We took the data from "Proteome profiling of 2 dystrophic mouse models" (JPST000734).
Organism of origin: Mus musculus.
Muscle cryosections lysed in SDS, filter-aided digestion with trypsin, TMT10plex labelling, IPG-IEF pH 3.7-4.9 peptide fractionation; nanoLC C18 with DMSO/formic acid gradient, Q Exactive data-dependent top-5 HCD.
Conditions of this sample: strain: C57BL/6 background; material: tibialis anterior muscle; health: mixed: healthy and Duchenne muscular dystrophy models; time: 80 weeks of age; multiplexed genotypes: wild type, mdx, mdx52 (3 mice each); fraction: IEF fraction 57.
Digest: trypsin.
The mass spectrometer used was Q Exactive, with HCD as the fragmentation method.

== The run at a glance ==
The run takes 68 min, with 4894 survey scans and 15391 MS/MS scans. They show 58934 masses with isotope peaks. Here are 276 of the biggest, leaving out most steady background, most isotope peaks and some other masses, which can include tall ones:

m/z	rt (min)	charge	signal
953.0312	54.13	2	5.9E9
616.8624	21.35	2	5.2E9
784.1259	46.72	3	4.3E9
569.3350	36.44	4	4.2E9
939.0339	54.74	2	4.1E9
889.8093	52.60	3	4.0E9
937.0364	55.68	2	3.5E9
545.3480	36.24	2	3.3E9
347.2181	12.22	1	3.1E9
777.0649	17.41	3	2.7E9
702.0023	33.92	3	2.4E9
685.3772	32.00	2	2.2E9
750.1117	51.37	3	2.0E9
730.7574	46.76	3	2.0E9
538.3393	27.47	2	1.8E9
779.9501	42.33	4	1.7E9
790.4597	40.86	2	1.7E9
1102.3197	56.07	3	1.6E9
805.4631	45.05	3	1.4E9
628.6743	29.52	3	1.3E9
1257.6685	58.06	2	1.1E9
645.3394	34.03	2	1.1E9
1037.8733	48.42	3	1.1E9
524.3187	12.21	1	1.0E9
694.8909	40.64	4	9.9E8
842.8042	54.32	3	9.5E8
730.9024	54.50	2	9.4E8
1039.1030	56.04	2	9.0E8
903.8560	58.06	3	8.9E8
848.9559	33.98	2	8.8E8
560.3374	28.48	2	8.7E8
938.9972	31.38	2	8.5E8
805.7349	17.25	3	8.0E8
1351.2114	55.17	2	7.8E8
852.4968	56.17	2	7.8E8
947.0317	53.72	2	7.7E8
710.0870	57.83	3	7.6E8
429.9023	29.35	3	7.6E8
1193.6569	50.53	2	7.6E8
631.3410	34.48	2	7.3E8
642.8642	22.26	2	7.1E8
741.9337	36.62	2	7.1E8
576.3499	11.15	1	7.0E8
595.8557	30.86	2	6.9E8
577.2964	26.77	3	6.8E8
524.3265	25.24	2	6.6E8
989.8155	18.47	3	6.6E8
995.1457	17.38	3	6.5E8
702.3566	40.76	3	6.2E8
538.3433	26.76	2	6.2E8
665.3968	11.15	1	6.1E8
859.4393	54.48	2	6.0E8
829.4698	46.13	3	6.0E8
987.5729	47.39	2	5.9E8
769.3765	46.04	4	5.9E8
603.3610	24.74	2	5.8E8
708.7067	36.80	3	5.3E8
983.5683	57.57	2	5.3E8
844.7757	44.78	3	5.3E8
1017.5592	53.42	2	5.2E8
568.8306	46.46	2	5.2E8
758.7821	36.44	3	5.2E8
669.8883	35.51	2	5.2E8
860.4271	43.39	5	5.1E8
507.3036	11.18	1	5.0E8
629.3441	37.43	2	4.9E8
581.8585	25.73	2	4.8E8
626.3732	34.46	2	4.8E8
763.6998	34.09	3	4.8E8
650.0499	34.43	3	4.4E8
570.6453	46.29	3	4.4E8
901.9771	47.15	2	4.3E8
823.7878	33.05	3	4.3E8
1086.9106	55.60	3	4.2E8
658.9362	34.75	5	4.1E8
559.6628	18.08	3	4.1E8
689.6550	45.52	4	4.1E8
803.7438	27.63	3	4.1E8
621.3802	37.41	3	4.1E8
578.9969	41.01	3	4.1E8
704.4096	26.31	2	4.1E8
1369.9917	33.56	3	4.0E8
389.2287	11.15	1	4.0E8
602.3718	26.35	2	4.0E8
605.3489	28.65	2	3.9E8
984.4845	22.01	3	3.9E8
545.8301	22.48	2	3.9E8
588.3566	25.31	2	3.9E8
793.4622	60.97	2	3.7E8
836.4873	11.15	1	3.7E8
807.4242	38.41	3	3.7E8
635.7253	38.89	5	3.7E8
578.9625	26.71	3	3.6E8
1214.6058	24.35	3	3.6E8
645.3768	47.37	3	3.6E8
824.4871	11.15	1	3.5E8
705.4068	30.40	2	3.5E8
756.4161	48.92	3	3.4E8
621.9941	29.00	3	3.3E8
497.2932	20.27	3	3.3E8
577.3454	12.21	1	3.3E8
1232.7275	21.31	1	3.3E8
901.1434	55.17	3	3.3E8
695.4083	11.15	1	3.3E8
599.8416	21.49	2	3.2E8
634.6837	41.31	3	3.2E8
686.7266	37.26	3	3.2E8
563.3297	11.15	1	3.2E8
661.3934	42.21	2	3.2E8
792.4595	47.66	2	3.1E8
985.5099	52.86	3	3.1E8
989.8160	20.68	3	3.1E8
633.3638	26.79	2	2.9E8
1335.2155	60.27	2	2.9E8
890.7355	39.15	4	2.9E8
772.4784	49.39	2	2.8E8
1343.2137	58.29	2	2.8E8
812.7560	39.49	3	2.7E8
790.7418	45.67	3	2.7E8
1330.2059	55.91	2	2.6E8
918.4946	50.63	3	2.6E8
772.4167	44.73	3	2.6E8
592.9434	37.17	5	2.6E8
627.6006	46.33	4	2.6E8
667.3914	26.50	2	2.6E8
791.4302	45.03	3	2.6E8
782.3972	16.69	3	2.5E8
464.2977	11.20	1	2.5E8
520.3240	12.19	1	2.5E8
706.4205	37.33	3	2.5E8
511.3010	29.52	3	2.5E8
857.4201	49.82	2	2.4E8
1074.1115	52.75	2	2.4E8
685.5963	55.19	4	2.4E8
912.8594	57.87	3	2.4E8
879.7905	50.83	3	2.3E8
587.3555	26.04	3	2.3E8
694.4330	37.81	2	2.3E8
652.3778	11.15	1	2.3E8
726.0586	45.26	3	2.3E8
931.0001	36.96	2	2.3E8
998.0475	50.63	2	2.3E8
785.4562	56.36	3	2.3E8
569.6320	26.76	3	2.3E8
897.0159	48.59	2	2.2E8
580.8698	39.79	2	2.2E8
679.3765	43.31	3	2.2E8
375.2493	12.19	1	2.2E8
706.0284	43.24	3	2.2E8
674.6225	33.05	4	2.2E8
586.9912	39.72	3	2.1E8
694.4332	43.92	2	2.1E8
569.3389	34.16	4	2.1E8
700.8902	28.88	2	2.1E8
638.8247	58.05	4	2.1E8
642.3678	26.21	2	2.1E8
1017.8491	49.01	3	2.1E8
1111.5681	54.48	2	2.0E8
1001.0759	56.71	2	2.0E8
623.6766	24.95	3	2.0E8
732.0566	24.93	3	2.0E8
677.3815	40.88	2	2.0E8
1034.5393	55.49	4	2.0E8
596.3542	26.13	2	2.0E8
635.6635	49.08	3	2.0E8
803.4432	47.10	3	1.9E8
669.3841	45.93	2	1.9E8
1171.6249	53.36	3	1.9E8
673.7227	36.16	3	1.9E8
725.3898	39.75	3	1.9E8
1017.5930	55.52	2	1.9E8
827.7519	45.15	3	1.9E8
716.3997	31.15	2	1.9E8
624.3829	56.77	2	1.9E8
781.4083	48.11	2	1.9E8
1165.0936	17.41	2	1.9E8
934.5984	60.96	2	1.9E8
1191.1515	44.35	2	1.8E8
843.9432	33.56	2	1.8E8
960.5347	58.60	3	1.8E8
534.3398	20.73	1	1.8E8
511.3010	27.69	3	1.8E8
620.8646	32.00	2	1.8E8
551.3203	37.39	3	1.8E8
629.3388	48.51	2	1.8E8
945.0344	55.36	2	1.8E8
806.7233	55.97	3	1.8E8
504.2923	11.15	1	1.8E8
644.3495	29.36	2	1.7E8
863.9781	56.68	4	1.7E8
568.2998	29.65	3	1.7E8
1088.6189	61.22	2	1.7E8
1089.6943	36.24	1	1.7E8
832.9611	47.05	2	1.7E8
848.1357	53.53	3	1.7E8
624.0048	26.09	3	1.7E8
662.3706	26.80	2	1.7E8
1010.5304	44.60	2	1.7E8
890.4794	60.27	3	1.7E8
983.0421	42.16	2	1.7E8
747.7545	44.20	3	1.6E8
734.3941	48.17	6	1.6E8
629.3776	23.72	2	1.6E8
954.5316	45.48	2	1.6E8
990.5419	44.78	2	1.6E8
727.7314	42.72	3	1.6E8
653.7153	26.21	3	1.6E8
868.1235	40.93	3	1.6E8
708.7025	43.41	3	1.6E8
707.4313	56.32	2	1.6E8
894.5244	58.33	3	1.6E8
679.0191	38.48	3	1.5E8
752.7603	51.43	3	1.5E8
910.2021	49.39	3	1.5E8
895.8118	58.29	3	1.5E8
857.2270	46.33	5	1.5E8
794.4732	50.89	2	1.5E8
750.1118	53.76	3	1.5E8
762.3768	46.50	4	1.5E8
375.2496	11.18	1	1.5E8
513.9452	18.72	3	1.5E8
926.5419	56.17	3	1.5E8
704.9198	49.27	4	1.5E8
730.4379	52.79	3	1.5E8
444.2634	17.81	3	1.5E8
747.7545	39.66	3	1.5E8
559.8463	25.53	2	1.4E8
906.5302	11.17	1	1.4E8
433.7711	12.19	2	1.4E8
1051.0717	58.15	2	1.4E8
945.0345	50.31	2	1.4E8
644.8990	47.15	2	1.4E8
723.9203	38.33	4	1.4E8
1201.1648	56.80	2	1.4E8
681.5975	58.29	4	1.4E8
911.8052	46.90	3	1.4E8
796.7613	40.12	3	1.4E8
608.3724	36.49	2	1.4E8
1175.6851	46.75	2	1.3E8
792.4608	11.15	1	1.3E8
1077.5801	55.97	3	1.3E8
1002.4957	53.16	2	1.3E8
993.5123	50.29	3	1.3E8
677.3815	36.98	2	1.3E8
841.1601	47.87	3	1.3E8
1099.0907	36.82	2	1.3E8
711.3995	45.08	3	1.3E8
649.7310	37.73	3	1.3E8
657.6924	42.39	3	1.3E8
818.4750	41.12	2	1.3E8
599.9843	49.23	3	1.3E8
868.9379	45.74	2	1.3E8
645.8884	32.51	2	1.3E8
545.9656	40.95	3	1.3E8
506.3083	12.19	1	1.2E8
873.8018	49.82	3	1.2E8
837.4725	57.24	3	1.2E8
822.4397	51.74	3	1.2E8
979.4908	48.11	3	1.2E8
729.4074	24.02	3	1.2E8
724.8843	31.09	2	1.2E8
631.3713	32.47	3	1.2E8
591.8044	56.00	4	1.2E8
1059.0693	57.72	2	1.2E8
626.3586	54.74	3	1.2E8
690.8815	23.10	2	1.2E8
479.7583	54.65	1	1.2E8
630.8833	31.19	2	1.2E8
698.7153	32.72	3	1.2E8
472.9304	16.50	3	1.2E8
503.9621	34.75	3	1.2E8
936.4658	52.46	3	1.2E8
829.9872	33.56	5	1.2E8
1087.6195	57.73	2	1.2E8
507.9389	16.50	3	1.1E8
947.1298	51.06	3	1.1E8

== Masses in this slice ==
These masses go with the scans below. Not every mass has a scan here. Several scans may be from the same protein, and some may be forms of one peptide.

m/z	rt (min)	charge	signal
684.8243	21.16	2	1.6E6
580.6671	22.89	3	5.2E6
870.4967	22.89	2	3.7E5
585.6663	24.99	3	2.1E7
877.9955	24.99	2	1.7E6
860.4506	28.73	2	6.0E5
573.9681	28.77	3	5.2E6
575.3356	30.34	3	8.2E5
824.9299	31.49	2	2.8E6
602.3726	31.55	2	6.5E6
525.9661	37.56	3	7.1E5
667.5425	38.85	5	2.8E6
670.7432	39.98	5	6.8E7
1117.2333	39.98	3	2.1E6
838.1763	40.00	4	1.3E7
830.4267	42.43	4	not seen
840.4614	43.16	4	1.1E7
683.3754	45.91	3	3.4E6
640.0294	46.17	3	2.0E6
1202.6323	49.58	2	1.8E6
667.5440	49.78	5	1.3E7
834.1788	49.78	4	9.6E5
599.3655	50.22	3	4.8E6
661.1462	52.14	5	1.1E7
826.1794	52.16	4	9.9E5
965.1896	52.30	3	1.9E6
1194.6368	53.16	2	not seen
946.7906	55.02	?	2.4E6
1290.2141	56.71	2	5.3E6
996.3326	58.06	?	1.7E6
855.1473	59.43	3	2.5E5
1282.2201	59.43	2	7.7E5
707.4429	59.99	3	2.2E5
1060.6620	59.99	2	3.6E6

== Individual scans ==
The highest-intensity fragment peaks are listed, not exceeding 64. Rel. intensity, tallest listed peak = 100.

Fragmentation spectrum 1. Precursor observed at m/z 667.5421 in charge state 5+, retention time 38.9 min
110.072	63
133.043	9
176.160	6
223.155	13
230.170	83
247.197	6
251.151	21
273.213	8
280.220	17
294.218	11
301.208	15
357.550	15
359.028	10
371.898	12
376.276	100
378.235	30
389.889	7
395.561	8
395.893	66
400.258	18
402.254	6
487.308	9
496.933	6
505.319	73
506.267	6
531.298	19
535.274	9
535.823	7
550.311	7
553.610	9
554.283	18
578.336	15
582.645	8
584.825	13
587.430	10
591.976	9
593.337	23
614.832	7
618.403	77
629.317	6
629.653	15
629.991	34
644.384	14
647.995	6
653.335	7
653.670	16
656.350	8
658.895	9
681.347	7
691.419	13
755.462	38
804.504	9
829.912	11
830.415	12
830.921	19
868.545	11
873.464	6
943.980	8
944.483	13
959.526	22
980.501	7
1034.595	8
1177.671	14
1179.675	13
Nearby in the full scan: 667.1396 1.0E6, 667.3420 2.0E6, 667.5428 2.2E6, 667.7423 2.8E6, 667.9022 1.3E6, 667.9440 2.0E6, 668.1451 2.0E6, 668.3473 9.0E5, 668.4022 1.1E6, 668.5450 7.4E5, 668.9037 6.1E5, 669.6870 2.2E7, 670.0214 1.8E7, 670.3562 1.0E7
Top hit: [TMT6plex]-K[TMT6plex]PDRDDW[Oxidation]ESGLNAM[Oxidation]EC[Carbamidomethyl]ALHLEK[TMT6plex] [0.70]; alternatively none of these [0.30]
Fragment annotation:
376.28 → y1+
505.32 → y2+
618.40 → y3+
755.46 → y4+
378.24 → y4++
868.55 → y5+
550.31 → y7++
614.83 → y8++
587.43 → b1+
294.22 → b1++
400.26 → b3++
535.82 → b5++
357.55 → b5+++
593.34 → b6++
395.89 → b6+++
506.27 → b8+++
535.27 → b9+++
830.92 → b10++
554.28 → b10+++
591.98 → b11+++
944.48 → b12++
629.99 → b12+++
653.67 → b13+++
487.31 → y2-H2O+
584.83 → b6-NH3++
223.16 → int LH-CO
251.15 → int LH
110.07 → Imm-H
133.04 → Imm-C(cam)
230.17 → whole tag

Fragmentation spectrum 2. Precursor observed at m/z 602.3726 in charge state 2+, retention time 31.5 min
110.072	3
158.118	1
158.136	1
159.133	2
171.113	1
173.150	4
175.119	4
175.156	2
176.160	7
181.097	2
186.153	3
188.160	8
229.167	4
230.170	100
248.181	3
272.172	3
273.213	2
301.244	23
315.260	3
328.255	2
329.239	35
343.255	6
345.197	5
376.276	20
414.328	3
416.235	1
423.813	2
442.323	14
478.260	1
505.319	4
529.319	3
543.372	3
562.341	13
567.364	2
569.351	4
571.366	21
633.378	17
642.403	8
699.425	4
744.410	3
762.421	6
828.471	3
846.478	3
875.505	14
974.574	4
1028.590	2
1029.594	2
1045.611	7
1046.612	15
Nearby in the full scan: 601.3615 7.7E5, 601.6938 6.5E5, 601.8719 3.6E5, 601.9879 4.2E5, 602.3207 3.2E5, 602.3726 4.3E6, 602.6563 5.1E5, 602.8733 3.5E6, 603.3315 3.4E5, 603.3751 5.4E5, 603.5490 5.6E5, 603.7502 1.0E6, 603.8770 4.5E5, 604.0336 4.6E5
Top hit: [TMT6plex]-VLEAGEK[TMT6plex] [0.99]
Fragment annotation:
376.28 → y1+
505.32 → y2+
562.34 → y3+
633.38 → y4+
762.42 → y5+
875.51 → y6+
329.24 → b1+
442.32 → b2+
571.37 → b3+
642.40 → b4+
699.43 → b5+
828.47 → b6+
744.41 → y5-H2O+
301.24 → a1+
414.33 → a2+
543.37 → a3+
230.17 → whole tag

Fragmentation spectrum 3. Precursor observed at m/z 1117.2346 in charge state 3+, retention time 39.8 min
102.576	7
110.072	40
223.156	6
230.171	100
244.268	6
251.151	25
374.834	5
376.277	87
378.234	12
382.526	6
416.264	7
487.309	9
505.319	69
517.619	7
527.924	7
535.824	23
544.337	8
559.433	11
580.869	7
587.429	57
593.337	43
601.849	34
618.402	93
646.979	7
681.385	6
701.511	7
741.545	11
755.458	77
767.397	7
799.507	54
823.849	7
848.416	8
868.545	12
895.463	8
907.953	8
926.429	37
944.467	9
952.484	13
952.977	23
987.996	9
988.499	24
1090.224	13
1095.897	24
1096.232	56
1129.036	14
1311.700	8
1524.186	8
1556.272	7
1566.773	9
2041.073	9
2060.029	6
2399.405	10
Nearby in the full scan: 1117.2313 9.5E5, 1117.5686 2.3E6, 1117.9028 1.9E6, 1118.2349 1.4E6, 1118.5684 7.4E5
Top hit: [TMT6plex]-K[TMT6plex]PDRDDW[Dioxidation]ESGLNAM[Oxidation]EC[Carbamidomethyl]ALHLEK[TMT6plex] [0.85]; alternatively none of these [0.15]
Fragment annotation:
376.28 → y1+
505.32 → y2+
618.40 → y3+
755.46 → y4+
378.23 → y4++
868.55 → y5+
587.43 → b1+
799.51 → b3+
535.82 → b5++
593.34 → b6++
895.46 → b11++
952.48 → b12++
988.00 → b13++
487.31 → y2-H2O+
1311.70 → y9-CH4SO+
559.43 → a1+
1095.90 → parent-CH4SO+++
223.16 → int LH-CO
251.15 → int LH
110.07 → Imm-H
230.17 → whole tag
1096.23 → parent-CH4SO+++ iso1

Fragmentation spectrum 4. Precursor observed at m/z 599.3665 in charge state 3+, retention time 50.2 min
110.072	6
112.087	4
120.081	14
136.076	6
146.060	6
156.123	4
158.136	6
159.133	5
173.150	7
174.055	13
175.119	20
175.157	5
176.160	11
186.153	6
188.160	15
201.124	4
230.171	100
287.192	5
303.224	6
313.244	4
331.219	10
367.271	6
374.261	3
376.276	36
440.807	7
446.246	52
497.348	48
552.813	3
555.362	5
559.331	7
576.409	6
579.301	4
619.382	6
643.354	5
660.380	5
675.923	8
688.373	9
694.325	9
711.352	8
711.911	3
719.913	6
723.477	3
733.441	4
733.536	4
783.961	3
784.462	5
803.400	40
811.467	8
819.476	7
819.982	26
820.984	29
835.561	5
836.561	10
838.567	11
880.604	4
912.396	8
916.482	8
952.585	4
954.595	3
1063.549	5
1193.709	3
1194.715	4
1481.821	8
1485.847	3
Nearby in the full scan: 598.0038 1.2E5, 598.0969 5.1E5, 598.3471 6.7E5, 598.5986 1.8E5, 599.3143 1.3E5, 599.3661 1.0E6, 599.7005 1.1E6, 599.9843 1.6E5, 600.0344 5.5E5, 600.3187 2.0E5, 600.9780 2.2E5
Top hit: [TMT6plex]-TDIEDLFK[TMT6plex]K[TMT6plex] [0.99]
Fragment annotation:
376.28 → y1+
733.54 → y2+
367.27 → y2++
880.60 → y3+
440.81 → y3++
497.35 → y4++
619.38 → y6++
675.92 → y7++
733.44 → y8++
331.22 → b1+
446.25 → b2+
559.33 → b3+
688.37 → b4+
803.40 → b5+
916.48 → b6+
1063.55 → b7+
303.22 → a1+
660.38 → a4+
120.08 → Imm-F
230.17 → whole tag

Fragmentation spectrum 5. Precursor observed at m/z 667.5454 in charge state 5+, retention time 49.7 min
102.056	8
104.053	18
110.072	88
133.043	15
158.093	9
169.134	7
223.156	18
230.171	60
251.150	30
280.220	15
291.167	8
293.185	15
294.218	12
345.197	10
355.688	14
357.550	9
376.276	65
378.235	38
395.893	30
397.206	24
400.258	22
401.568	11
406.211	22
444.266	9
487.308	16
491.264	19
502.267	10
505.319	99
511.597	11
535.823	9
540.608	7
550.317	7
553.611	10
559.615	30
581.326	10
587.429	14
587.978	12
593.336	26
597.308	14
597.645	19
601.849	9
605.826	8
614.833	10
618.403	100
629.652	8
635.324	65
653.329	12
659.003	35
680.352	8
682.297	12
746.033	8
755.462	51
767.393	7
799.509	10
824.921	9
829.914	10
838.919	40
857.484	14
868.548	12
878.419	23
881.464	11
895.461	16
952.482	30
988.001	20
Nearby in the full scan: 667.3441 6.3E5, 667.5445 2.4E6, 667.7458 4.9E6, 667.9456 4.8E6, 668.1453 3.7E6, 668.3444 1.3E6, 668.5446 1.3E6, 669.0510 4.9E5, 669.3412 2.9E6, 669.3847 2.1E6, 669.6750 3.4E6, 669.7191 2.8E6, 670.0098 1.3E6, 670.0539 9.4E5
Relative to scan 3, this peptide measures about 15.99 Da lighter. The peaks in common include scan 3's b12++, b13++, y1+, y2+, y3+, y4+, y4++ and y5+.
Top hit: [TMT6plex]-K[TMT6plex]PDRDDW[Dioxidation]ESGLNAMEC[Carbamidomethyl]ALHLEK[TMT6plex] [0.85]; alternatively none of these [0.15]
Fragment annotation:
376.28 → y1+
505.32 → y2+
618.40 → y3+
755.46 → y4+
378.24 → y4++
868.55 → y5+
614.83 → y8++
680.35 → y9++
587.43 → b1+
294.22 → b1++
799.51 → b3+
400.26 → b3++
535.82 → b5++
357.55 → b5+++
593.34 → b6++
395.89 → b6+++
511.60 → b8+++
540.61 → b9+++
838.92 → b10++
559.62 → b10+++
895.46 → b11++
597.31 → b11+++
952.48 → b12++
635.32 → b12+++
988.00 → b13++
659.00 → b13+++
487.31 → y2-H2O+
605.83 → y8-H2O++
829.91 → b10-H2O++
223.16 → int LH-CO
251.15 → int LH
102.06 → Imm-E
104.05 → Imm-M
110.07 → Imm-H
133.04 → Imm-C(cam)
230.17 → whole tag
597.65 → b11+++ iso1

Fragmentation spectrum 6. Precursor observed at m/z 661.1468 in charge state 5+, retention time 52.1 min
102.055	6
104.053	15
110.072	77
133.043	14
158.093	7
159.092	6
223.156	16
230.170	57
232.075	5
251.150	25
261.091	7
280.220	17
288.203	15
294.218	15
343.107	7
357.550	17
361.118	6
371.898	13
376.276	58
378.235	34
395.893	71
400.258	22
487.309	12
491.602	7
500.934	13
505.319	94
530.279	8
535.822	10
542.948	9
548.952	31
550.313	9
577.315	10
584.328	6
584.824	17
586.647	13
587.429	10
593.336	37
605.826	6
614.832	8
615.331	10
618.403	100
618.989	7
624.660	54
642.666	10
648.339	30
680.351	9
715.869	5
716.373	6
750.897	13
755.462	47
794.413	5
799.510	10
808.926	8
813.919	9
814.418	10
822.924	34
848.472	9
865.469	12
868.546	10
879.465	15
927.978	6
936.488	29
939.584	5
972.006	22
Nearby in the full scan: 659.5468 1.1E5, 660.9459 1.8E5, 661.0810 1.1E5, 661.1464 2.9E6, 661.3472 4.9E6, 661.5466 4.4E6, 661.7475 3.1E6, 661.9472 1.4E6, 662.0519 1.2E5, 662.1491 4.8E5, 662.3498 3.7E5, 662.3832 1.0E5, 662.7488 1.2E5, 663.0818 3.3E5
Against scan 5, this peptide measures about 31.99 Da lighter. Recurring here: that scan's y1+, y2+, y3+, y4+, y4++, y5+, y8++ and y9++. Moved by the same mass, divided by the ion's charge: that scan's b8+++ to 500.93, b10++ to 822.92, b10+++ to 548.95, b11++ to 879.47, b11+++ to 586.65.
Top hit: [TMT6plex]-K[TMT6plex]PDRDDWESGLNAMEC[Carbamidomethyl]ALHLEK[TMT6plex] [0.99]
Fragment annotation:
376.28 → y1+
505.32 → y2+
618.40 → y3+
755.46 → y4+
378.24 → y4++
868.55 → y5+
939.58 → y6+
550.31 → y7++
614.83 → y8++
680.35 → y9++
715.87 → y10++
587.43 → b1+
294.22 → b1++
799.51 → b3+
400.26 → b3++
535.82 → b5++
357.55 → b5+++
593.34 → b6++
395.89 → b6+++
750.90 → b8++
500.93 → b8+++
794.41 → b9++
822.92 → b10++
548.95 → b10+++
879.47 → b11++
586.65 → b11+++
936.49 → b12++
624.66 → b12+++
972.01 → b13++
648.34 → b13+++
487.31 → y2-H2O+
605.83 → y8-H2O++
584.33 → b6-H2O++
584.82 → b6-NH3++
813.92 → b10-H2O++
814.42 → b10-NH3++
927.98 → b12-NH3++
223.16 → int LH-CO
232.08 → int C[Carbamidomethyl]A
251.15 → int LH
261.09 → int ME
343.11 → int EC[Carbamidomethyl]A-H2O
361.12 → int EC[Carbamidomethyl]A
102.06 → Imm-E
104.05 → Imm-M
110.07 → Imm-H
133.04 → Imm-C(cam)
159.09 → Imm-W
230.17 → whole tag
615.33 → y8++ iso1
716.37 → y10++ iso1

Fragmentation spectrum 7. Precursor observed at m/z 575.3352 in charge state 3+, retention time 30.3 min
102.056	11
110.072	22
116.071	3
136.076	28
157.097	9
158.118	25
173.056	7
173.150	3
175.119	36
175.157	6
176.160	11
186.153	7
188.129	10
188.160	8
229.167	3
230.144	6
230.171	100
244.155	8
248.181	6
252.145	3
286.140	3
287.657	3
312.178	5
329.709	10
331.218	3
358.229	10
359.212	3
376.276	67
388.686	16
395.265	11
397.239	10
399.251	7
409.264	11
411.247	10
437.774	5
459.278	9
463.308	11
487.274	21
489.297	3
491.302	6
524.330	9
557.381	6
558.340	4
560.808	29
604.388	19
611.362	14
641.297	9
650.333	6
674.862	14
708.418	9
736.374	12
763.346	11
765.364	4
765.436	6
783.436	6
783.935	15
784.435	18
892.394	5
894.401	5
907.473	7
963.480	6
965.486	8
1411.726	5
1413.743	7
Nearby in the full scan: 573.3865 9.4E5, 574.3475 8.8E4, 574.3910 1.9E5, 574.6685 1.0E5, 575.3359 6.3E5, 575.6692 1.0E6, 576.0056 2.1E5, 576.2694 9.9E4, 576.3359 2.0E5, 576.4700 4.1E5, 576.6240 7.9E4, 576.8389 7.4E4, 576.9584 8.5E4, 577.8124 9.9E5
Top hit: [TMT6plex]-TK[TMT6plex]EGMDLDK[TMT6plex] [0.99]
Fragment annotation:
376.28 → y1+
491.30 → y2+
604.39 → y3+
907.47 → y6+
331.22 → b1+
409.26 → b3++
437.77 → b4++
560.81 → b6++
674.86 → b8++
102.06 → Imm-E
230.17 → whole tag

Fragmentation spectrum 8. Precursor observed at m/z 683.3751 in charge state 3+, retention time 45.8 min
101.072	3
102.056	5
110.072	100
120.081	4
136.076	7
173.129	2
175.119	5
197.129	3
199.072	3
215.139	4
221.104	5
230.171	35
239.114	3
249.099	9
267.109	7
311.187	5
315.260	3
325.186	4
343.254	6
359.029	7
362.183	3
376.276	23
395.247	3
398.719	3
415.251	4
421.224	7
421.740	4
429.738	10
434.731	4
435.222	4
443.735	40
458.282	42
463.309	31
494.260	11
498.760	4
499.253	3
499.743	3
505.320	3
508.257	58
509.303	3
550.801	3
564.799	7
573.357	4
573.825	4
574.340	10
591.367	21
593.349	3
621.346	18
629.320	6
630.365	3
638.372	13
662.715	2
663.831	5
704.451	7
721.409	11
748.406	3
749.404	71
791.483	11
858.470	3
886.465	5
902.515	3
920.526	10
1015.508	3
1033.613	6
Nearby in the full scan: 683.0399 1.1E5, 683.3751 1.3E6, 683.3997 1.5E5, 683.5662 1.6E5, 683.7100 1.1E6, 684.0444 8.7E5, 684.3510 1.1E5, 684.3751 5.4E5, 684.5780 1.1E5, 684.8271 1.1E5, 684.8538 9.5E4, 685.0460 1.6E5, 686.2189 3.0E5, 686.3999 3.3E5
Top hit: [TMT6plex]-LDYQHEIESLQSK[TMT6plex] [0.99]
Fragment annotation:
376.28 → y1+
463.31 → y2+
591.37 → y3+
704.45 → y4+
791.48 → y5+
920.53 → y6+
1033.61 → y7+
343.25 → b1+
458.28 → b2+
621.35 → b3+
749.40 → b4+
886.47 → b5+
443.74 → b5++
1015.51 → b6+
508.26 → b6++
564.80 → b7++
629.32 → b8++
573.36 → y3-H2O+
574.34 → y3-NH3+
902.52 → y6-H2O+
434.73 → b5-H2O++
435.22 → b5-NH3++
499.25 → b6-H2O++
499.74 → b6-NH3++
663.83 → b9-H2O++
315.26 → a1+
593.35 → a3+
721.41 → a4+
858.47 → a5+
239.11 → int HE-CO
249.10 → int HE-H2O
267.11 → int HE
101.07 → Imm-Q
102.06 → Imm-E
110.07 → Imm-H
136.08 → Imm-Y
230.17 → whole tag

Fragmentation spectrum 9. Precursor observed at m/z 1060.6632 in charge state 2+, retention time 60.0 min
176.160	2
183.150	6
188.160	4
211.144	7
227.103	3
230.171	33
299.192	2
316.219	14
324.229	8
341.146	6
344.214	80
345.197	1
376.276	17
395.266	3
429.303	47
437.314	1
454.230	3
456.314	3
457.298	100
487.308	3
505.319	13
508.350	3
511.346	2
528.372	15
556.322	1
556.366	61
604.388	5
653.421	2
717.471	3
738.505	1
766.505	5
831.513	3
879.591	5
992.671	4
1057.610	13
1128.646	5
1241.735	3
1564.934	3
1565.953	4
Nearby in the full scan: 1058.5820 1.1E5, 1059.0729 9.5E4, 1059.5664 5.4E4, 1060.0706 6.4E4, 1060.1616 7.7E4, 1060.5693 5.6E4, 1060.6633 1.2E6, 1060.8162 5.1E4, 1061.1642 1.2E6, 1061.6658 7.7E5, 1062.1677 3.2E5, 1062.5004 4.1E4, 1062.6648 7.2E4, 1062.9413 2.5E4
Top hit: [TMT6plex]-NLVPLLLAPENLVEK[TMT6plex] [0.99]
Fragment annotation:
376.28 → y1+
505.32 → y2+
604.39 → y3+
717.47 → y4+
831.51 → y5+
1057.61 → y7+
1128.65 → y8+
1241.74 → y9+
344.21 → b1+
457.30 → b2+
556.37 → b3+
653.42 → b4+
766.51 → b5+
879.59 → b6+
992.67 → b7+
487.31 → y2-H2O+
316.22 → a1+
429.30 → a2+
528.37 → a3+
738.51 → a5+
183.15 → int PL-CO
211.14 → int PL
227.10 → int PE
324.23 → int PLL
341.15 → int PEN
395.27 → int LLAP
437.31 → int PLLL
454.23 → int PENL
508.35 → int PLLLA
230.17 → whole tag

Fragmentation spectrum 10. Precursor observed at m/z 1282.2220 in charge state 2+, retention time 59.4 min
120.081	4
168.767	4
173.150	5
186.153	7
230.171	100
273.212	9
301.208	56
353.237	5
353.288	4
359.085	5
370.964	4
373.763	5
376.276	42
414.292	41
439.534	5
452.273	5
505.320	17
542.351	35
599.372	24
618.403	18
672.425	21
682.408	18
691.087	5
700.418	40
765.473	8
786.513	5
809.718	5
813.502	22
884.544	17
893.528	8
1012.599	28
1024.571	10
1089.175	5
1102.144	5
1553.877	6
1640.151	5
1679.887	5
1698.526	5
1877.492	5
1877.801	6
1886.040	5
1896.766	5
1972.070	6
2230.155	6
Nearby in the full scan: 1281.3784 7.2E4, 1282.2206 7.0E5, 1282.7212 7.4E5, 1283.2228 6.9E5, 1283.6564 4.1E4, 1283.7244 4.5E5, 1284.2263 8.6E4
Top hit: [TMT6plex]-ALQGTIAQTPETVMQFLEK[TMT6plex] [0.99]
Fragment annotation:
376.28 → y1+
505.32 → y2+
618.40 → y3+
765.47 → y4+
893.53 → y5+
1024.57 → y6+
1679.89 → y12+
301.21 → b1+
414.29 → b2+
542.35 → b3+
599.37 → b4+
700.42 → b5+
813.50 → b6+
884.54 → b7+
1012.60 → b8+
682.41 → b5-H2O+
273.21 → a1+
672.43 → a5+
120.08 → Imm-F
230.17 → whole tag

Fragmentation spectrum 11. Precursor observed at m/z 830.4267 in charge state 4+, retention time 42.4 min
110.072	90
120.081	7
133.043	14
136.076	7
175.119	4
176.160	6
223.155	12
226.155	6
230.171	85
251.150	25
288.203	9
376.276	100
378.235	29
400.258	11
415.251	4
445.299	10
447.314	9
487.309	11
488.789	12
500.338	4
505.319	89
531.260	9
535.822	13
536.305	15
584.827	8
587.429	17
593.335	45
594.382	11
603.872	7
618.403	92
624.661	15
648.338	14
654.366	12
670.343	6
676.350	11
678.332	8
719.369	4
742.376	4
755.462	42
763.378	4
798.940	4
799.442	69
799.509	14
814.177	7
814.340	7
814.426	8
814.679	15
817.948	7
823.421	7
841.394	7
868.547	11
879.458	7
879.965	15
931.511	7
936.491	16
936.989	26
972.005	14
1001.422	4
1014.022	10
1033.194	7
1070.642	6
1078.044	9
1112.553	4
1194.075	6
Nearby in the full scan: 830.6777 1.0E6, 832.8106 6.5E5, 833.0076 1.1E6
Top hit: [TMT6plex]-K[TMT6plex]PDRDDWESGLNAM[Oxidation]EC[Carbamidomethyl]ALHLEK[TMT6plex] isolated at M+1 [0.95]
Fragment annotation:
376.28 → y1+
505.32 → y2+
618.40 → y3+
755.46 → y4+
378.24 → y4++
868.55 → y5+
587.43 → b1+
799.51 → b3+
400.26 → b3++
1070.64 → b5+
535.82 → b5++
593.34 → b6++
879.46 → b11++
936.49 → b12++
624.66 → b12+++
972.01 → b13++
648.34 → b13+++
487.31 → y2-H2O+
584.83 → b6-NH3++
814.18 → parent-CH4SO++++
223.16 → int LH-CO
251.15 → int LH
110.07 → Imm-H
133.04 → Imm-C(cam)
230.17 → whole tag
814.43 → parent-CH4SO++++ iso1
814.68 → parent-CH4SO++++ iso2
879.97 → b11++ iso1
936.99 → b12++ iso1

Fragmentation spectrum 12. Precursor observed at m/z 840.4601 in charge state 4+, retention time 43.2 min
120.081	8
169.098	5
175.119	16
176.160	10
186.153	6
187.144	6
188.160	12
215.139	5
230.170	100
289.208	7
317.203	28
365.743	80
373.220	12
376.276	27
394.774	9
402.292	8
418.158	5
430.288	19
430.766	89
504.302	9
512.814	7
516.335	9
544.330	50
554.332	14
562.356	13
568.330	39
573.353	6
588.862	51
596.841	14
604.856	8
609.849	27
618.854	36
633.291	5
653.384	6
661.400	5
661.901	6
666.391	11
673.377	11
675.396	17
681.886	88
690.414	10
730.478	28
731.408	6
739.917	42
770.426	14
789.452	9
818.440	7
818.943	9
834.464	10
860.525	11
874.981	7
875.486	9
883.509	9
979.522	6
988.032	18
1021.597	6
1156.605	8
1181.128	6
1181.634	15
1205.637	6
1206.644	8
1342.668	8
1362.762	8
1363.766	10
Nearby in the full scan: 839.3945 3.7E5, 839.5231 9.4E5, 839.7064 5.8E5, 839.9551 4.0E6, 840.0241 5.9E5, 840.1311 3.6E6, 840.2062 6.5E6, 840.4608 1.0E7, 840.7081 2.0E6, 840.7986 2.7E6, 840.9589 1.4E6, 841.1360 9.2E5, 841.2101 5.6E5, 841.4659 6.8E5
Top hit: [TMT6plex]-AK[TMT6plex]SDFQTLEVTSNDPATFTDK[TMT6plex]PTR isolated at M+2 [0.90]
Fragment annotation:
175.12 → y1+
373.22 → y3+
730.48 → y4+
365.74 → y4++
1362.76 → y10+
681.89 → y10++
860.53 → b4+
430.77 → b4++
504.30 → b5++
568.33 → b6++
618.85 → b7++
675.40 → b8++
739.92 → b9++
789.45 → b10++
609.85 → b7-H2O++
666.39 → b8-H2O++
731.41 → b9-NH3++
874.98 → b12-NH3++
169.10 → int PA
187.14 → int TL-CO
215.14 → int TL
418.16 → int TSND
633.29 → int PATFTD
120.08 → Imm-F
230.17 → whole tag
875.49 → b12-NH3++ iso1
1363.77 → y10+ iso1

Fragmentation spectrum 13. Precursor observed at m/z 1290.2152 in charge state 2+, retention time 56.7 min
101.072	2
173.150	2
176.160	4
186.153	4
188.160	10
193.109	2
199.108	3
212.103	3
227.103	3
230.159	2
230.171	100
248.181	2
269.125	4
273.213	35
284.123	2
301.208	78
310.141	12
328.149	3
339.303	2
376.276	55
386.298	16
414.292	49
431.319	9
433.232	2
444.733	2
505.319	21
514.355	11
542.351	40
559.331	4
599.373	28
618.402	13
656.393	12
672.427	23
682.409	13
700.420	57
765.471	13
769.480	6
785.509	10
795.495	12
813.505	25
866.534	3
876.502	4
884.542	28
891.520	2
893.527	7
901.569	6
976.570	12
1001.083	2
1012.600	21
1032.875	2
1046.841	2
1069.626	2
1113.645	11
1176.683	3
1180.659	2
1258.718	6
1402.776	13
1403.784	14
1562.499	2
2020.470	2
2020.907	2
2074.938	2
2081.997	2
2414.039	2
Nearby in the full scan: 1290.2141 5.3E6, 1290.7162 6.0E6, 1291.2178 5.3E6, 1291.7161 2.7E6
Against scan 10, the neutral mass is about 15.99 Da heavier. Recurring here: that scan's b6+, b7+, b8+, y1+, y2+, y3+, y4+ and y5+.
Top hit: [TMT6plex]-ALQGTIAQTPETVM[Oxidation]QFLEK[TMT6plex] [0.99]
Fragment annotation:
376.28 → y1+
505.32 → y2+
618.40 → y3+
765.47 → y4+
893.53 → y5+
301.21 → b1+
414.29 → b2+
542.35 → b3+
599.37 → b4+
700.42 → b5+
813.51 → b6+
884.54 → b7+
1012.60 → b8+
1113.65 → b9+
876.50 → y5-NH3+
976.57 → y6-CH4SO+
1176.68 → y8-CH4SO+
1402.78 → y10-CH4SO+
682.41 → b5-H2O+
795.50 → b6-H2O+
866.53 → b7-H2O+
273.21 → a1+
386.30 → a2+
514.36 → a3+
672.43 → a5+
785.51 → a6+
199.11 → int TP
227.10 → int PE
310.14 → int TPE-H2O
328.15 → int TPE
101.07 → Imm-Q
230.17 → whole tag
1403.78 → y10-CH4SO+ iso1

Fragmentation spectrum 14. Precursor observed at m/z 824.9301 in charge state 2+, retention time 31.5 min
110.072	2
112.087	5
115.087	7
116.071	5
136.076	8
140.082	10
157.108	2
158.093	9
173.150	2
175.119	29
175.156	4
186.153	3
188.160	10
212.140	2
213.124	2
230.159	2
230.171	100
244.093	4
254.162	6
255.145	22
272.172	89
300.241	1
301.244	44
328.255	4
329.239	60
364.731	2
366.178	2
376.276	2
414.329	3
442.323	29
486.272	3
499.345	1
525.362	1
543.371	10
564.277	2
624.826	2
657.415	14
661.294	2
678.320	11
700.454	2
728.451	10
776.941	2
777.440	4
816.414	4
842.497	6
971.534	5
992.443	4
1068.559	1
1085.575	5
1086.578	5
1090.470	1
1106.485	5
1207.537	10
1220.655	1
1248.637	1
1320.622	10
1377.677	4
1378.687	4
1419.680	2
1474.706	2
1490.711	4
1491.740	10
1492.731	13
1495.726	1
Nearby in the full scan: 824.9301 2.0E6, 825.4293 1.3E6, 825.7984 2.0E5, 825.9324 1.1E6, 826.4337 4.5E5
Top hit: [TMT6plex]-VITNANENYEPR [0.99]
Fragment annotation:
175.12 → y1+
272.17 → y2+
564.28 → y4+
678.32 → y5+
992.44 → y8+
1106.49 → y9+
1207.54 → y10+
1320.62 → y11+
329.24 → b1+
442.32 → b2+
543.37 → b3+
657.42 → b4+
728.45 → b5+
842.50 → b6+
971.53 → b7+
1085.58 → b8+
1248.64 → b9+
1377.68 → b10+
157.11 → y1-H2O+
158.09 → y1-NH3+
254.16 → y2-H2O+
255.15 → y2-NH3+
661.29 → y5-NH3+
525.36 → b3-H2O+
1068.56 → b8-NH3+
301.24 → a1+
414.33 → a2+
700.45 → a5+
1220.66 → a9+
816.41 → parent-NH3++
244.09 → int NE
112.09 → Imm-R-NH3
136.08 → Imm-Y
230.17 → whole tag
1086.58 → b8+ iso1
1378.69 → b10+ iso1

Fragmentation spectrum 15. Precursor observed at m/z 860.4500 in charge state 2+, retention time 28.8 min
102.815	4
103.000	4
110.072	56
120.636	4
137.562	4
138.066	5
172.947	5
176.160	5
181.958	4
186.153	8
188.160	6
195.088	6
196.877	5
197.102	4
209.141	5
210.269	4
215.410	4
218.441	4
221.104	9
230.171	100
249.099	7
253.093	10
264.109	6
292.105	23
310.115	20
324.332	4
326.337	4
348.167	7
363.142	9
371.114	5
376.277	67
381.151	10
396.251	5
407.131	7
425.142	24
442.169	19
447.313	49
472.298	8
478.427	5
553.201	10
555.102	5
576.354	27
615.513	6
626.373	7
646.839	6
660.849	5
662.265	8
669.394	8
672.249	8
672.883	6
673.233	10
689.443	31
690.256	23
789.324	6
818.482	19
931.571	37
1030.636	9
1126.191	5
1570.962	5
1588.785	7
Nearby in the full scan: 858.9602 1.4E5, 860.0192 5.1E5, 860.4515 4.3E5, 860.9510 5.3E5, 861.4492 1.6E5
Top hit: DGHDQHVLELEAK[TMT6plex] [0.99]
Fragment annotation:
376.28 → y1+
447.31 → y2+
576.35 → y3+
689.44 → y4+
818.48 → y5+
931.57 → y6+
1030.64 → y7+
310.12 → b3+
425.14 → b4+
553.20 → b5+
690.26 → b6+
789.32 → b7+
292.11 → b3-H2O+
407.13 → b4-H2O+
672.25 → b6-H2O+
673.23 → b6-NH3+
662.27 → a6+
195.09 → int GH
253.09 → int HD
381.15 → int HDQ
110.07 → Imm-H
230.17 → whole tag

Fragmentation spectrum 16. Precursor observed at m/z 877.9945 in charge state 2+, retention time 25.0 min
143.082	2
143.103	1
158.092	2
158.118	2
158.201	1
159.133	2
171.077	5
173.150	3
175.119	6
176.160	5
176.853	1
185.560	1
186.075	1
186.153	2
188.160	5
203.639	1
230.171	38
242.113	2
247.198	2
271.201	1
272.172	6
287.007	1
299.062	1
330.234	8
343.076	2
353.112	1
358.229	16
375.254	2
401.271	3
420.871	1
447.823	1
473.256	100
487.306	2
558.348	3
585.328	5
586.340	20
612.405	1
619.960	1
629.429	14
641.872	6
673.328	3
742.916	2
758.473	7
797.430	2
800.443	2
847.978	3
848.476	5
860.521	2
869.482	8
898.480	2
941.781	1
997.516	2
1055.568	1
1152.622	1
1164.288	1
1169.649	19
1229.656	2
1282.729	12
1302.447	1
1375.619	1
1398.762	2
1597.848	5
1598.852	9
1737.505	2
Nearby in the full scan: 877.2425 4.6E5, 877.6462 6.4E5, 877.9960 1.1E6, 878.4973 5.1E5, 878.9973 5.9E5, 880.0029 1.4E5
Top hit: [TMT6plex]-QDLPNAEEK[TMT6plex]PR [0.99]
Fragment annotation:
175.12 → y1+
272.17 → y2+
629.43 → y3+
758.47 → y4+
1169.65 → y8+
585.33 → y8++
1282.73 → y9+
641.87 → y9++
358.23 → b1+
473.26 → b2+
586.34 → b3+
797.43 → b5+
997.52 → b7+
158.09 → y1-NH3+
612.41 → y3-NH3+
1055.57 → y7-NH3+
1152.62 → y8-NH3+
330.23 → a1+
558.35 → a3+
869.48 → parent-NH3++
487.31 → int EK[TMT6plex]
898.48 → int PNAEEK[TMT6plex]
230.17 → whole tag

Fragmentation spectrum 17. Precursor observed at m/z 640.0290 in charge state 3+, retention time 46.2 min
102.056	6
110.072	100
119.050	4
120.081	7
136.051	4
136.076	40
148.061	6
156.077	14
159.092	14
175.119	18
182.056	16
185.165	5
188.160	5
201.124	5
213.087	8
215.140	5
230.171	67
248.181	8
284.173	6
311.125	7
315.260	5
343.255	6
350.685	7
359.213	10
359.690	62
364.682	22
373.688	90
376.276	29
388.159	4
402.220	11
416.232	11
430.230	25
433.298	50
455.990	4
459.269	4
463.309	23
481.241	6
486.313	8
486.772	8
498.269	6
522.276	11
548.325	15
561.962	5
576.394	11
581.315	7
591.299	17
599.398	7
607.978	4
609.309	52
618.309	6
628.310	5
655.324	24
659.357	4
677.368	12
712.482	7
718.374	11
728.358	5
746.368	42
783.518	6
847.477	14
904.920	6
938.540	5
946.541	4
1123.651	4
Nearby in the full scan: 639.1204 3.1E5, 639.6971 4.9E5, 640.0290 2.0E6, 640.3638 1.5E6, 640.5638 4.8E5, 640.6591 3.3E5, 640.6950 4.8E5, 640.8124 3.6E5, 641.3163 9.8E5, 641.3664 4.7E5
Top hit: [TMT6plex]-EYSHILVGLEDGK[TMT6plex] [0.99]
Fragment annotation:
376.28 → y1+
433.30 → y2+
548.33 → y3+
677.37 → y4+
847.48 → y6+
946.54 → y7+
359.21 → b1+
522.28 → b2+
609.31 → b3+
746.37 → b4+
373.69 → b4++
430.23 → b5++
486.77 → b6++
659.36 → y4-H2O+
591.30 → b3-H2O+
728.36 → b4-H2O+
364.68 → b4-H2O++
581.32 → a3+
718.37 → a4+
388.16 → int YSH
102.06 → Imm-E
110.07 → Imm-H
136.08 → Imm-Y
230.17 → whole tag

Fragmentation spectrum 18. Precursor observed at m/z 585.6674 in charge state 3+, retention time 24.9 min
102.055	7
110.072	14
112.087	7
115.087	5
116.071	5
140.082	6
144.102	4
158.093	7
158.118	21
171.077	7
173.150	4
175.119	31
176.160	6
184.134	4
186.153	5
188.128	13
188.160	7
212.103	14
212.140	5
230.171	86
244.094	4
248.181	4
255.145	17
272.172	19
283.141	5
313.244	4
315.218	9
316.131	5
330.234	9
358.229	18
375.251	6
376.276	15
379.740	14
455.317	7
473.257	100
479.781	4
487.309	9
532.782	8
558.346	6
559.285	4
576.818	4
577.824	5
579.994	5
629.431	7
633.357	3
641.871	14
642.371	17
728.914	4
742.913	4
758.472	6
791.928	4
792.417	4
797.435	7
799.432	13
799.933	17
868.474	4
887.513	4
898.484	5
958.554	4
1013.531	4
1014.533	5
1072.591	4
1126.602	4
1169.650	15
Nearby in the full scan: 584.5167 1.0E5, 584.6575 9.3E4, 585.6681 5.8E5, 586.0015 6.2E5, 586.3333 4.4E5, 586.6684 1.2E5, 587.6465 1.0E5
The same neutral mass as scan 16, in a different charge state and at about the same time. Shared peaks include that scan's b2+, b5+, y1+, y2+, y3+, y4+, y8+ and y9++.
Top hit: [TMT6plex]-QDLPNAEEK[TMT6plex]PR [0.99]
Fragment annotation:
175.12 → y1+
272.17 → y2+
629.43 → y3+
315.22 → y3++
758.47 → y4+
379.74 → y4++
887.51 → y5+
958.55 → y6+
479.78 → y6++
1072.59 → y7+
1169.65 → y8+
641.87 → y9++
358.23 → b1+
473.26 → b2+
797.44 → b5+
868.47 → b6+
158.09 → y1-NH3+
255.15 → y2-NH3+
576.82 → y8-NH3++
633.36 → y9-NH3++
330.23 → a1+
558.35 → a3+
579.99 → parent-NH3+++
212.10 → int PN
283.14 → int PNA
455.32 → int K[TMT6plex]P
487.31 → int EK[TMT6plex]
898.48 → int PNAEEK[TMT6plex]
102.06 → Imm-E
112.09 → Imm-R-NH3
230.17 → whole tag
642.37 → y9++ iso1

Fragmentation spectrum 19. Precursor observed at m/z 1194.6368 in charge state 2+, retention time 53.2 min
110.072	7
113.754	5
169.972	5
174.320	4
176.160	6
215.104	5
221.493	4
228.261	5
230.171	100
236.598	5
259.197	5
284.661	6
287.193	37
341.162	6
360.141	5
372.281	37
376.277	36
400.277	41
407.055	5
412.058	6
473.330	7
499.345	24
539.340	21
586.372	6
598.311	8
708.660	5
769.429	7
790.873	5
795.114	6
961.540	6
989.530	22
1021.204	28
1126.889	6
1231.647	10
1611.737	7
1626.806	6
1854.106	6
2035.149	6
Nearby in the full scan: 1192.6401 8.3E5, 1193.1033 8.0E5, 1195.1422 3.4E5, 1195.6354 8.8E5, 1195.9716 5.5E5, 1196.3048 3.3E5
Top hit: [TMT6plex]-GIVSC[Carbamidomethyl]SGVLEVGTMTEYK[TMT6plex] [0.99]
Fragment annotation:
376.28 → y1+
539.34 → y2+
769.43 → y4+
287.19 → b1+
400.28 → b2+
499.35 → b3+
586.37 → b4+
989.53 → b8+
1231.65 → b10+
259.20 → a1+
372.28 → a2+
961.54 → a8+
230.17 → whole tag

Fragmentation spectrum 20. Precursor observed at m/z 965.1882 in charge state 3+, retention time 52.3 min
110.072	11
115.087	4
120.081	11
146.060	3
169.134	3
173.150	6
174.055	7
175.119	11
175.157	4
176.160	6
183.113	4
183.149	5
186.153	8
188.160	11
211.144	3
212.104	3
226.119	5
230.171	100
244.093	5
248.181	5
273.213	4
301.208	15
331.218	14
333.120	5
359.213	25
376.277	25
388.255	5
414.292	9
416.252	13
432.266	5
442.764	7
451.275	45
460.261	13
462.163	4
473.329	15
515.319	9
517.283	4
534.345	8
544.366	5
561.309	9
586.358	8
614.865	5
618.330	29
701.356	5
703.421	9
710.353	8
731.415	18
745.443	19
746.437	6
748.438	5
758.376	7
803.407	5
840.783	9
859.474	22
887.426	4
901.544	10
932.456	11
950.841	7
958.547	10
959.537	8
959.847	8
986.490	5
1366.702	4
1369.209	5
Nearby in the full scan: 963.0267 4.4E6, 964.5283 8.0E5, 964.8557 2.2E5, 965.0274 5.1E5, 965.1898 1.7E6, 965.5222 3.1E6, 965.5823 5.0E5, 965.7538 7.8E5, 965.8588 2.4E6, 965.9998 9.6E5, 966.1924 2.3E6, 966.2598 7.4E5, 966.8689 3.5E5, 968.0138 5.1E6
Top hit: [TMT6plex]-ETTGIQVW[Dioxidation]NEVFVIDRPNGTK[TMT6plex] [0.85]; alternatively none of these [0.15]
Fragment annotation:
376.28 → y1+
534.35 → y3+
745.44 → y5+
901.54 → y6+
451.28 → y6++
614.87 → y9++
359.21 → b1+
460.26 → b2+
561.31 → b3+
618.33 → b4+
731.42 → b5+
859.47 → b6+
958.55 → b7+
442.76 → y6-NH3++
331.22 → a1+
432.27 → a2+
703.42 → a5+
212.10 → int PN
244.09 → int NE
333.12 → int W[Dioxidation]N
462.16 → int W[Dioxidation]NE
120.08 → Imm-F
230.17 → whole tag

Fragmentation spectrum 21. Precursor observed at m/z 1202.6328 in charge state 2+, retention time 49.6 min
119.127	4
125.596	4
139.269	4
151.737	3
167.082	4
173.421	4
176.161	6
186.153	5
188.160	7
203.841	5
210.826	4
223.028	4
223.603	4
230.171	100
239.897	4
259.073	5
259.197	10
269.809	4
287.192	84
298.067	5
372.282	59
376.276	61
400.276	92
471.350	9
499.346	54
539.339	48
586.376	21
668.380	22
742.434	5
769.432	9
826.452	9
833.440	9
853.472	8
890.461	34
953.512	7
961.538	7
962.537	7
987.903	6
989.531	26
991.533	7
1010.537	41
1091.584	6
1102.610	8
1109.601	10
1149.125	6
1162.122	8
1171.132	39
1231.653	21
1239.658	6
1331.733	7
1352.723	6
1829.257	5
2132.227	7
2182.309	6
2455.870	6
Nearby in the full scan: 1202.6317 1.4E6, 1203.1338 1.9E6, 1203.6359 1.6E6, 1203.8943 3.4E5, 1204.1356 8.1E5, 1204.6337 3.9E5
Against scan 19, the neutral mass is about 15.99 Da heavier. Recurring here: that scan's b2+, b3+, b4+, b8+, b10+, y1+, y2+ and y4+.
Top hit: [TMT6plex]-GIVSC[Carbamidomethyl]SGVLEVGTM[Oxidation]TEYK[TMT6plex] [0.99]
Fragment annotation:
376.28 → y1+
539.34 → y2+
668.38 → y3+
769.43 → y4+
287.19 → b1+
400.28 → b2+
499.35 → b3+
586.38 → b4+
833.44 → b6+
890.46 → b7+
989.53 → b8+
1102.61 → b9+
1231.65 → b10+
953.51 → y6-CH4SO+
1010.54 → y7-CH4SO+
1109.60 → y8-CH4SO+
259.20 → a1+
372.28 → a2+
471.35 → a3+
961.54 → a8+
230.17 → whole tag
962.54 → a8+ iso1

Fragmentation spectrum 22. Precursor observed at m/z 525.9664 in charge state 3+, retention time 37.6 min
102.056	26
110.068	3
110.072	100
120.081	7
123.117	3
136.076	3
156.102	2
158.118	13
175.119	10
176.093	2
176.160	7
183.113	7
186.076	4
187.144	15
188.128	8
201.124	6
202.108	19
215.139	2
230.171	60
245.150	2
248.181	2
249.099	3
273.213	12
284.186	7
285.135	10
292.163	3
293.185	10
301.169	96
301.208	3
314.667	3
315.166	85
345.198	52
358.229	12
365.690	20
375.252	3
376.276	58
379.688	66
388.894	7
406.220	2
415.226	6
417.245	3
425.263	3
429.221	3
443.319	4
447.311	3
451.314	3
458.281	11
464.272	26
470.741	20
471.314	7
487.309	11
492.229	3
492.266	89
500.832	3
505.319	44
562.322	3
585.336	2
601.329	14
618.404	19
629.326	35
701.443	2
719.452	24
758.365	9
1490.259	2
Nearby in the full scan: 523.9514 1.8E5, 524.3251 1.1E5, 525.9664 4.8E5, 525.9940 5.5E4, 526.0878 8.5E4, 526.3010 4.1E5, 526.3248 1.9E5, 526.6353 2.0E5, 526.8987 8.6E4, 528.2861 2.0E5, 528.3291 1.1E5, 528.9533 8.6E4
Top hit: [TMT6plex]-DFHEVTLEK[TMT6plex] [0.99]
Fragment annotation:
376.28 → y1+
505.32 → y2+
618.40 → y3+
719.45 → y4+
345.20 → b1+
492.27 → b2+
629.33 → b3+
315.17 → b3++
758.37 → b4+
379.69 → b4++
429.22 → b5++
487.31 → y2-H2O+
701.44 → y4-H2O+
470.74 → b6-H2O++
464.27 → a2+
601.33 → a3+
183.11 → int VT-H2O
187.14 → int TL-CO
201.12 → int VT
215.14 → int TL
285.14 → int FH
102.06 → Imm-E
110.07 → Imm-H
120.08 → Imm-F
230.17 → whole tag

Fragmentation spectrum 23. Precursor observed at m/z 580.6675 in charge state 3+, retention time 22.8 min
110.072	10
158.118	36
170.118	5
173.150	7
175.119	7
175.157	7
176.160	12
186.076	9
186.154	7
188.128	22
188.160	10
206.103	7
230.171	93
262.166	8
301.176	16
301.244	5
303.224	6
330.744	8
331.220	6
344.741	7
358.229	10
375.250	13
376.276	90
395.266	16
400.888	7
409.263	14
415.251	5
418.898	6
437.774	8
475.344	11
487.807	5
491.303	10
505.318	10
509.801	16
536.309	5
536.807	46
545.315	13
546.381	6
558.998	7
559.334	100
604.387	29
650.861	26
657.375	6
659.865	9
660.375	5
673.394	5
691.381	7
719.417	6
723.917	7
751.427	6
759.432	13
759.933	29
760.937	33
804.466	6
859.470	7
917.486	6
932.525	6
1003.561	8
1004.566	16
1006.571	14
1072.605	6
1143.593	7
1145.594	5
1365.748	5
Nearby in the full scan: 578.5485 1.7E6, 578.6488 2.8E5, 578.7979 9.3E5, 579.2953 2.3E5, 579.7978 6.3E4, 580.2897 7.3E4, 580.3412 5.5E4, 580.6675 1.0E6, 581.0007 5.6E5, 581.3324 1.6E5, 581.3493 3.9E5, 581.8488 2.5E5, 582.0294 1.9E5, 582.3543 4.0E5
Against scan 7, the neutral mass is about 16.00 Da heavier. The peaks in common include that scan's b1+, b3++, b4++, y1+, y2+ and y3+.
Top hit: [TMT6plex]-TK[TMT6plex]EGM[Oxidation]DLDK[TMT6plex] [0.99]
Fragment annotation:
376.28 → y1+
491.30 → y2+
604.39 → y3+
719.42 → y4+
331.22 → b1+
344.74 → b2++
409.26 → b3++
437.77 → b4++
859.47 → y6-CH4SO+
1003.56 → b5-H2O+
1072.61 → b6-CH4SO+
303.22 → a1+
559.33 → parent-CH4SO+++
230.17 → whole tag

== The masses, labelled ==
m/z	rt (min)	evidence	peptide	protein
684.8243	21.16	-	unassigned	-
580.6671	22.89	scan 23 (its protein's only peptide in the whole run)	[TMT6plex]-TK[TMT6plex]EGM[Oxidation]DLDK[TMT6plex]	Fbxo40 (rests on one peptide)
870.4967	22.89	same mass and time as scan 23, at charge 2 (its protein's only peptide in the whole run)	[TMT6plex]-TK[TMT6plex]EGM[Oxidation]DLDK[TMT6plex]	Fbxo40 (rests on one peptide)
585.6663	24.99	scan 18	[TMT6plex]-QDLPNAEEK[TMT6plex]PR	Hsph1
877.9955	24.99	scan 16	[TMT6plex]-QDLPNAEEK[TMT6plex]PR	Hsph1
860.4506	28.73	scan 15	DGHDQHVLELEAK[TMT6plex]	Clip1
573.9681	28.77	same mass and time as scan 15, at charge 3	DGHDQHVLELEAK[TMT6plex]	Clip1
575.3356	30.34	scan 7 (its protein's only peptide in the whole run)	[TMT6plex]-TK[TMT6plex]EGMDLDK[TMT6plex]	Fbxo40 (rests on one peptide)
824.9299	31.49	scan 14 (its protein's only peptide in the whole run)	[TMT6plex]-VITNANENYEPR	C1qb (rests on one peptide)
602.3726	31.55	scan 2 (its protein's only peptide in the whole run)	[TMT6plex]-VLEAGEK[TMT6plex]	Ablim2 (rests on one peptide)
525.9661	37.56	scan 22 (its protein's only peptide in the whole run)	[TMT6plex]-DFHEVTLEK[TMT6plex]	Narf (rests on one peptide)
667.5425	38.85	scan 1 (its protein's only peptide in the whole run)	[TMT6plex]-K[TMT6plex]PDRDDW[Oxidation]ESGLNAM[Oxidation]EC[Carbamidomethyl]ALHLEK[TMT6plex] (uncertain)	Fth1, if the peptide is right (rests on one peptide)
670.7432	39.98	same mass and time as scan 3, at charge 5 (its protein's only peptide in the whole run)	[TMT6plex]-K[TMT6plex]PDRDDW[Dioxidation]ESGLNAM[Oxidation]EC[Carbamidomethyl]ALHLEK[TMT6plex]	Fth1 (rests on one peptide)
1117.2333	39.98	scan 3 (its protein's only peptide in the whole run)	[TMT6plex]-K[TMT6plex]PDRDDW[Dioxidation]ESGLNAM[Oxidation]EC[Carbamidomethyl]ALHLEK[TMT6plex]	Fth1 (rests on one peptide)
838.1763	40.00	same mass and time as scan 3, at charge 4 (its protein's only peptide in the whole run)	[TMT6plex]-K[TMT6plex]PDRDDW[Dioxidation]ESGLNAM[Oxidation]EC[Carbamidomethyl]ALHLEK[TMT6plex]	Fth1 (rests on one peptide)
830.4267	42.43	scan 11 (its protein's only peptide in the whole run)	[TMT6plex]-K[TMT6plex]PDRDDWESGLNAM[Oxidation]EC[Carbamidomethyl]ALHLEK[TMT6plex] isolated at M+1	Fth1 (rests on one peptide)
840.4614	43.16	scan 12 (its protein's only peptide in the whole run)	[TMT6plex]-AK[TMT6plex]SDFQTLEVTSNDPATFTDK[TMT6plex]PTR isolated at M+2	Pecam1 (rests on one peptide)
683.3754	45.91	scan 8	[TMT6plex]-LDYQHEIESLQSK[TMT6plex]	Clip1
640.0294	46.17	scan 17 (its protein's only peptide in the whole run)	[TMT6plex]-EYSHILVGLEDGK[TMT6plex]	Nbeal1 (rests on one peptide)
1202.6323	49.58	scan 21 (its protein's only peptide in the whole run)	[TMT6plex]-GIVSC[Carbamidomethyl]SGVLEVGTM[Oxidation]TEYK[TMT6plex]	Alpk3 (rests on one peptide)
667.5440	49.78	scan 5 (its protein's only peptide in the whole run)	[TMT6plex]-K[TMT6plex]PDRDDW[Dioxidation]ESGLNAMEC[Carbamidomethyl]ALHLEK[TMT6plex]	Fth1 (rests on one peptide)
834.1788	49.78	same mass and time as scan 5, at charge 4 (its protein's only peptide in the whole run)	[TMT6plex]-K[TMT6plex]PDRDDW[Dioxidation]ESGLNAMEC[Carbamidomethyl]ALHLEK[TMT6plex]	Fth1 (rests on one peptide)
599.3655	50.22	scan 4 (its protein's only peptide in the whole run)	[TMT6plex]-TDIEDLFK[TMT6plex]K[TMT6plex]	Plcb4 (rests on one peptide)
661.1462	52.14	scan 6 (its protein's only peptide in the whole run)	[TMT6plex]-K[TMT6plex]PDRDDWESGLNAMEC[Carbamidomethyl]ALHLEK[TMT6plex]	Fth1 (rests on one peptide)
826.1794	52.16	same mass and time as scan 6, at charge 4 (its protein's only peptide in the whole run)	[TMT6plex]-K[TMT6plex]PDRDDWESGLNAMEC[Carbamidomethyl]ALHLEK[TMT6plex]	Fth1 (rests on one peptide)
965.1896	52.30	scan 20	[TMT6plex]-ETTGIQVW[Dioxidation]NEVFVIDRPNGTK[TMT6plex]	Atl2
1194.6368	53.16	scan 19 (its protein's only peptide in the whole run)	[TMT6plex]-GIVSC[Carbamidomethyl]SGVLEVGTMTEYK[TMT6plex]	Alpk3 (rests on one peptide)
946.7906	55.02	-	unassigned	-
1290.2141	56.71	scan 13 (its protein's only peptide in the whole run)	[TMT6plex]-ALQGTIAQTPETVM[Oxidation]QFLEK[TMT6plex]	Mipep (rests on one peptide)
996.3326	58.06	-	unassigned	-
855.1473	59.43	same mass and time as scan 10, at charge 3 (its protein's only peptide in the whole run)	[TMT6plex]-ALQGTIAQTPETVMQFLEK[TMT6plex]	Mipep (rests on one peptide)
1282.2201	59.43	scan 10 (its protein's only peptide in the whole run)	[TMT6plex]-ALQGTIAQTPETVMQFLEK[TMT6plex]	Mipep (rests on one peptide)
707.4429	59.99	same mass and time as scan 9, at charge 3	[TMT6plex]-NLVPLLLAPENLVEK[TMT6plex]	Atl2
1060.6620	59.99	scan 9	[TMT6plex]-NLVPLLLAPENLVEK[TMT6plex]	Atl2

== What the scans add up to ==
- Scans 8 and 15: 2 peptides of CAP-Gly domain-containing linker protein 1 (Clip1, Q922J3). These scans cover residues 396-408 and 621-633 of its 1391 residues.
- Scans 9 and 20: 2 peptides of Atlastin-2 (Atl2, Q6PA06). These scans cover residues 146-166 and 326-340 of its 583 residues.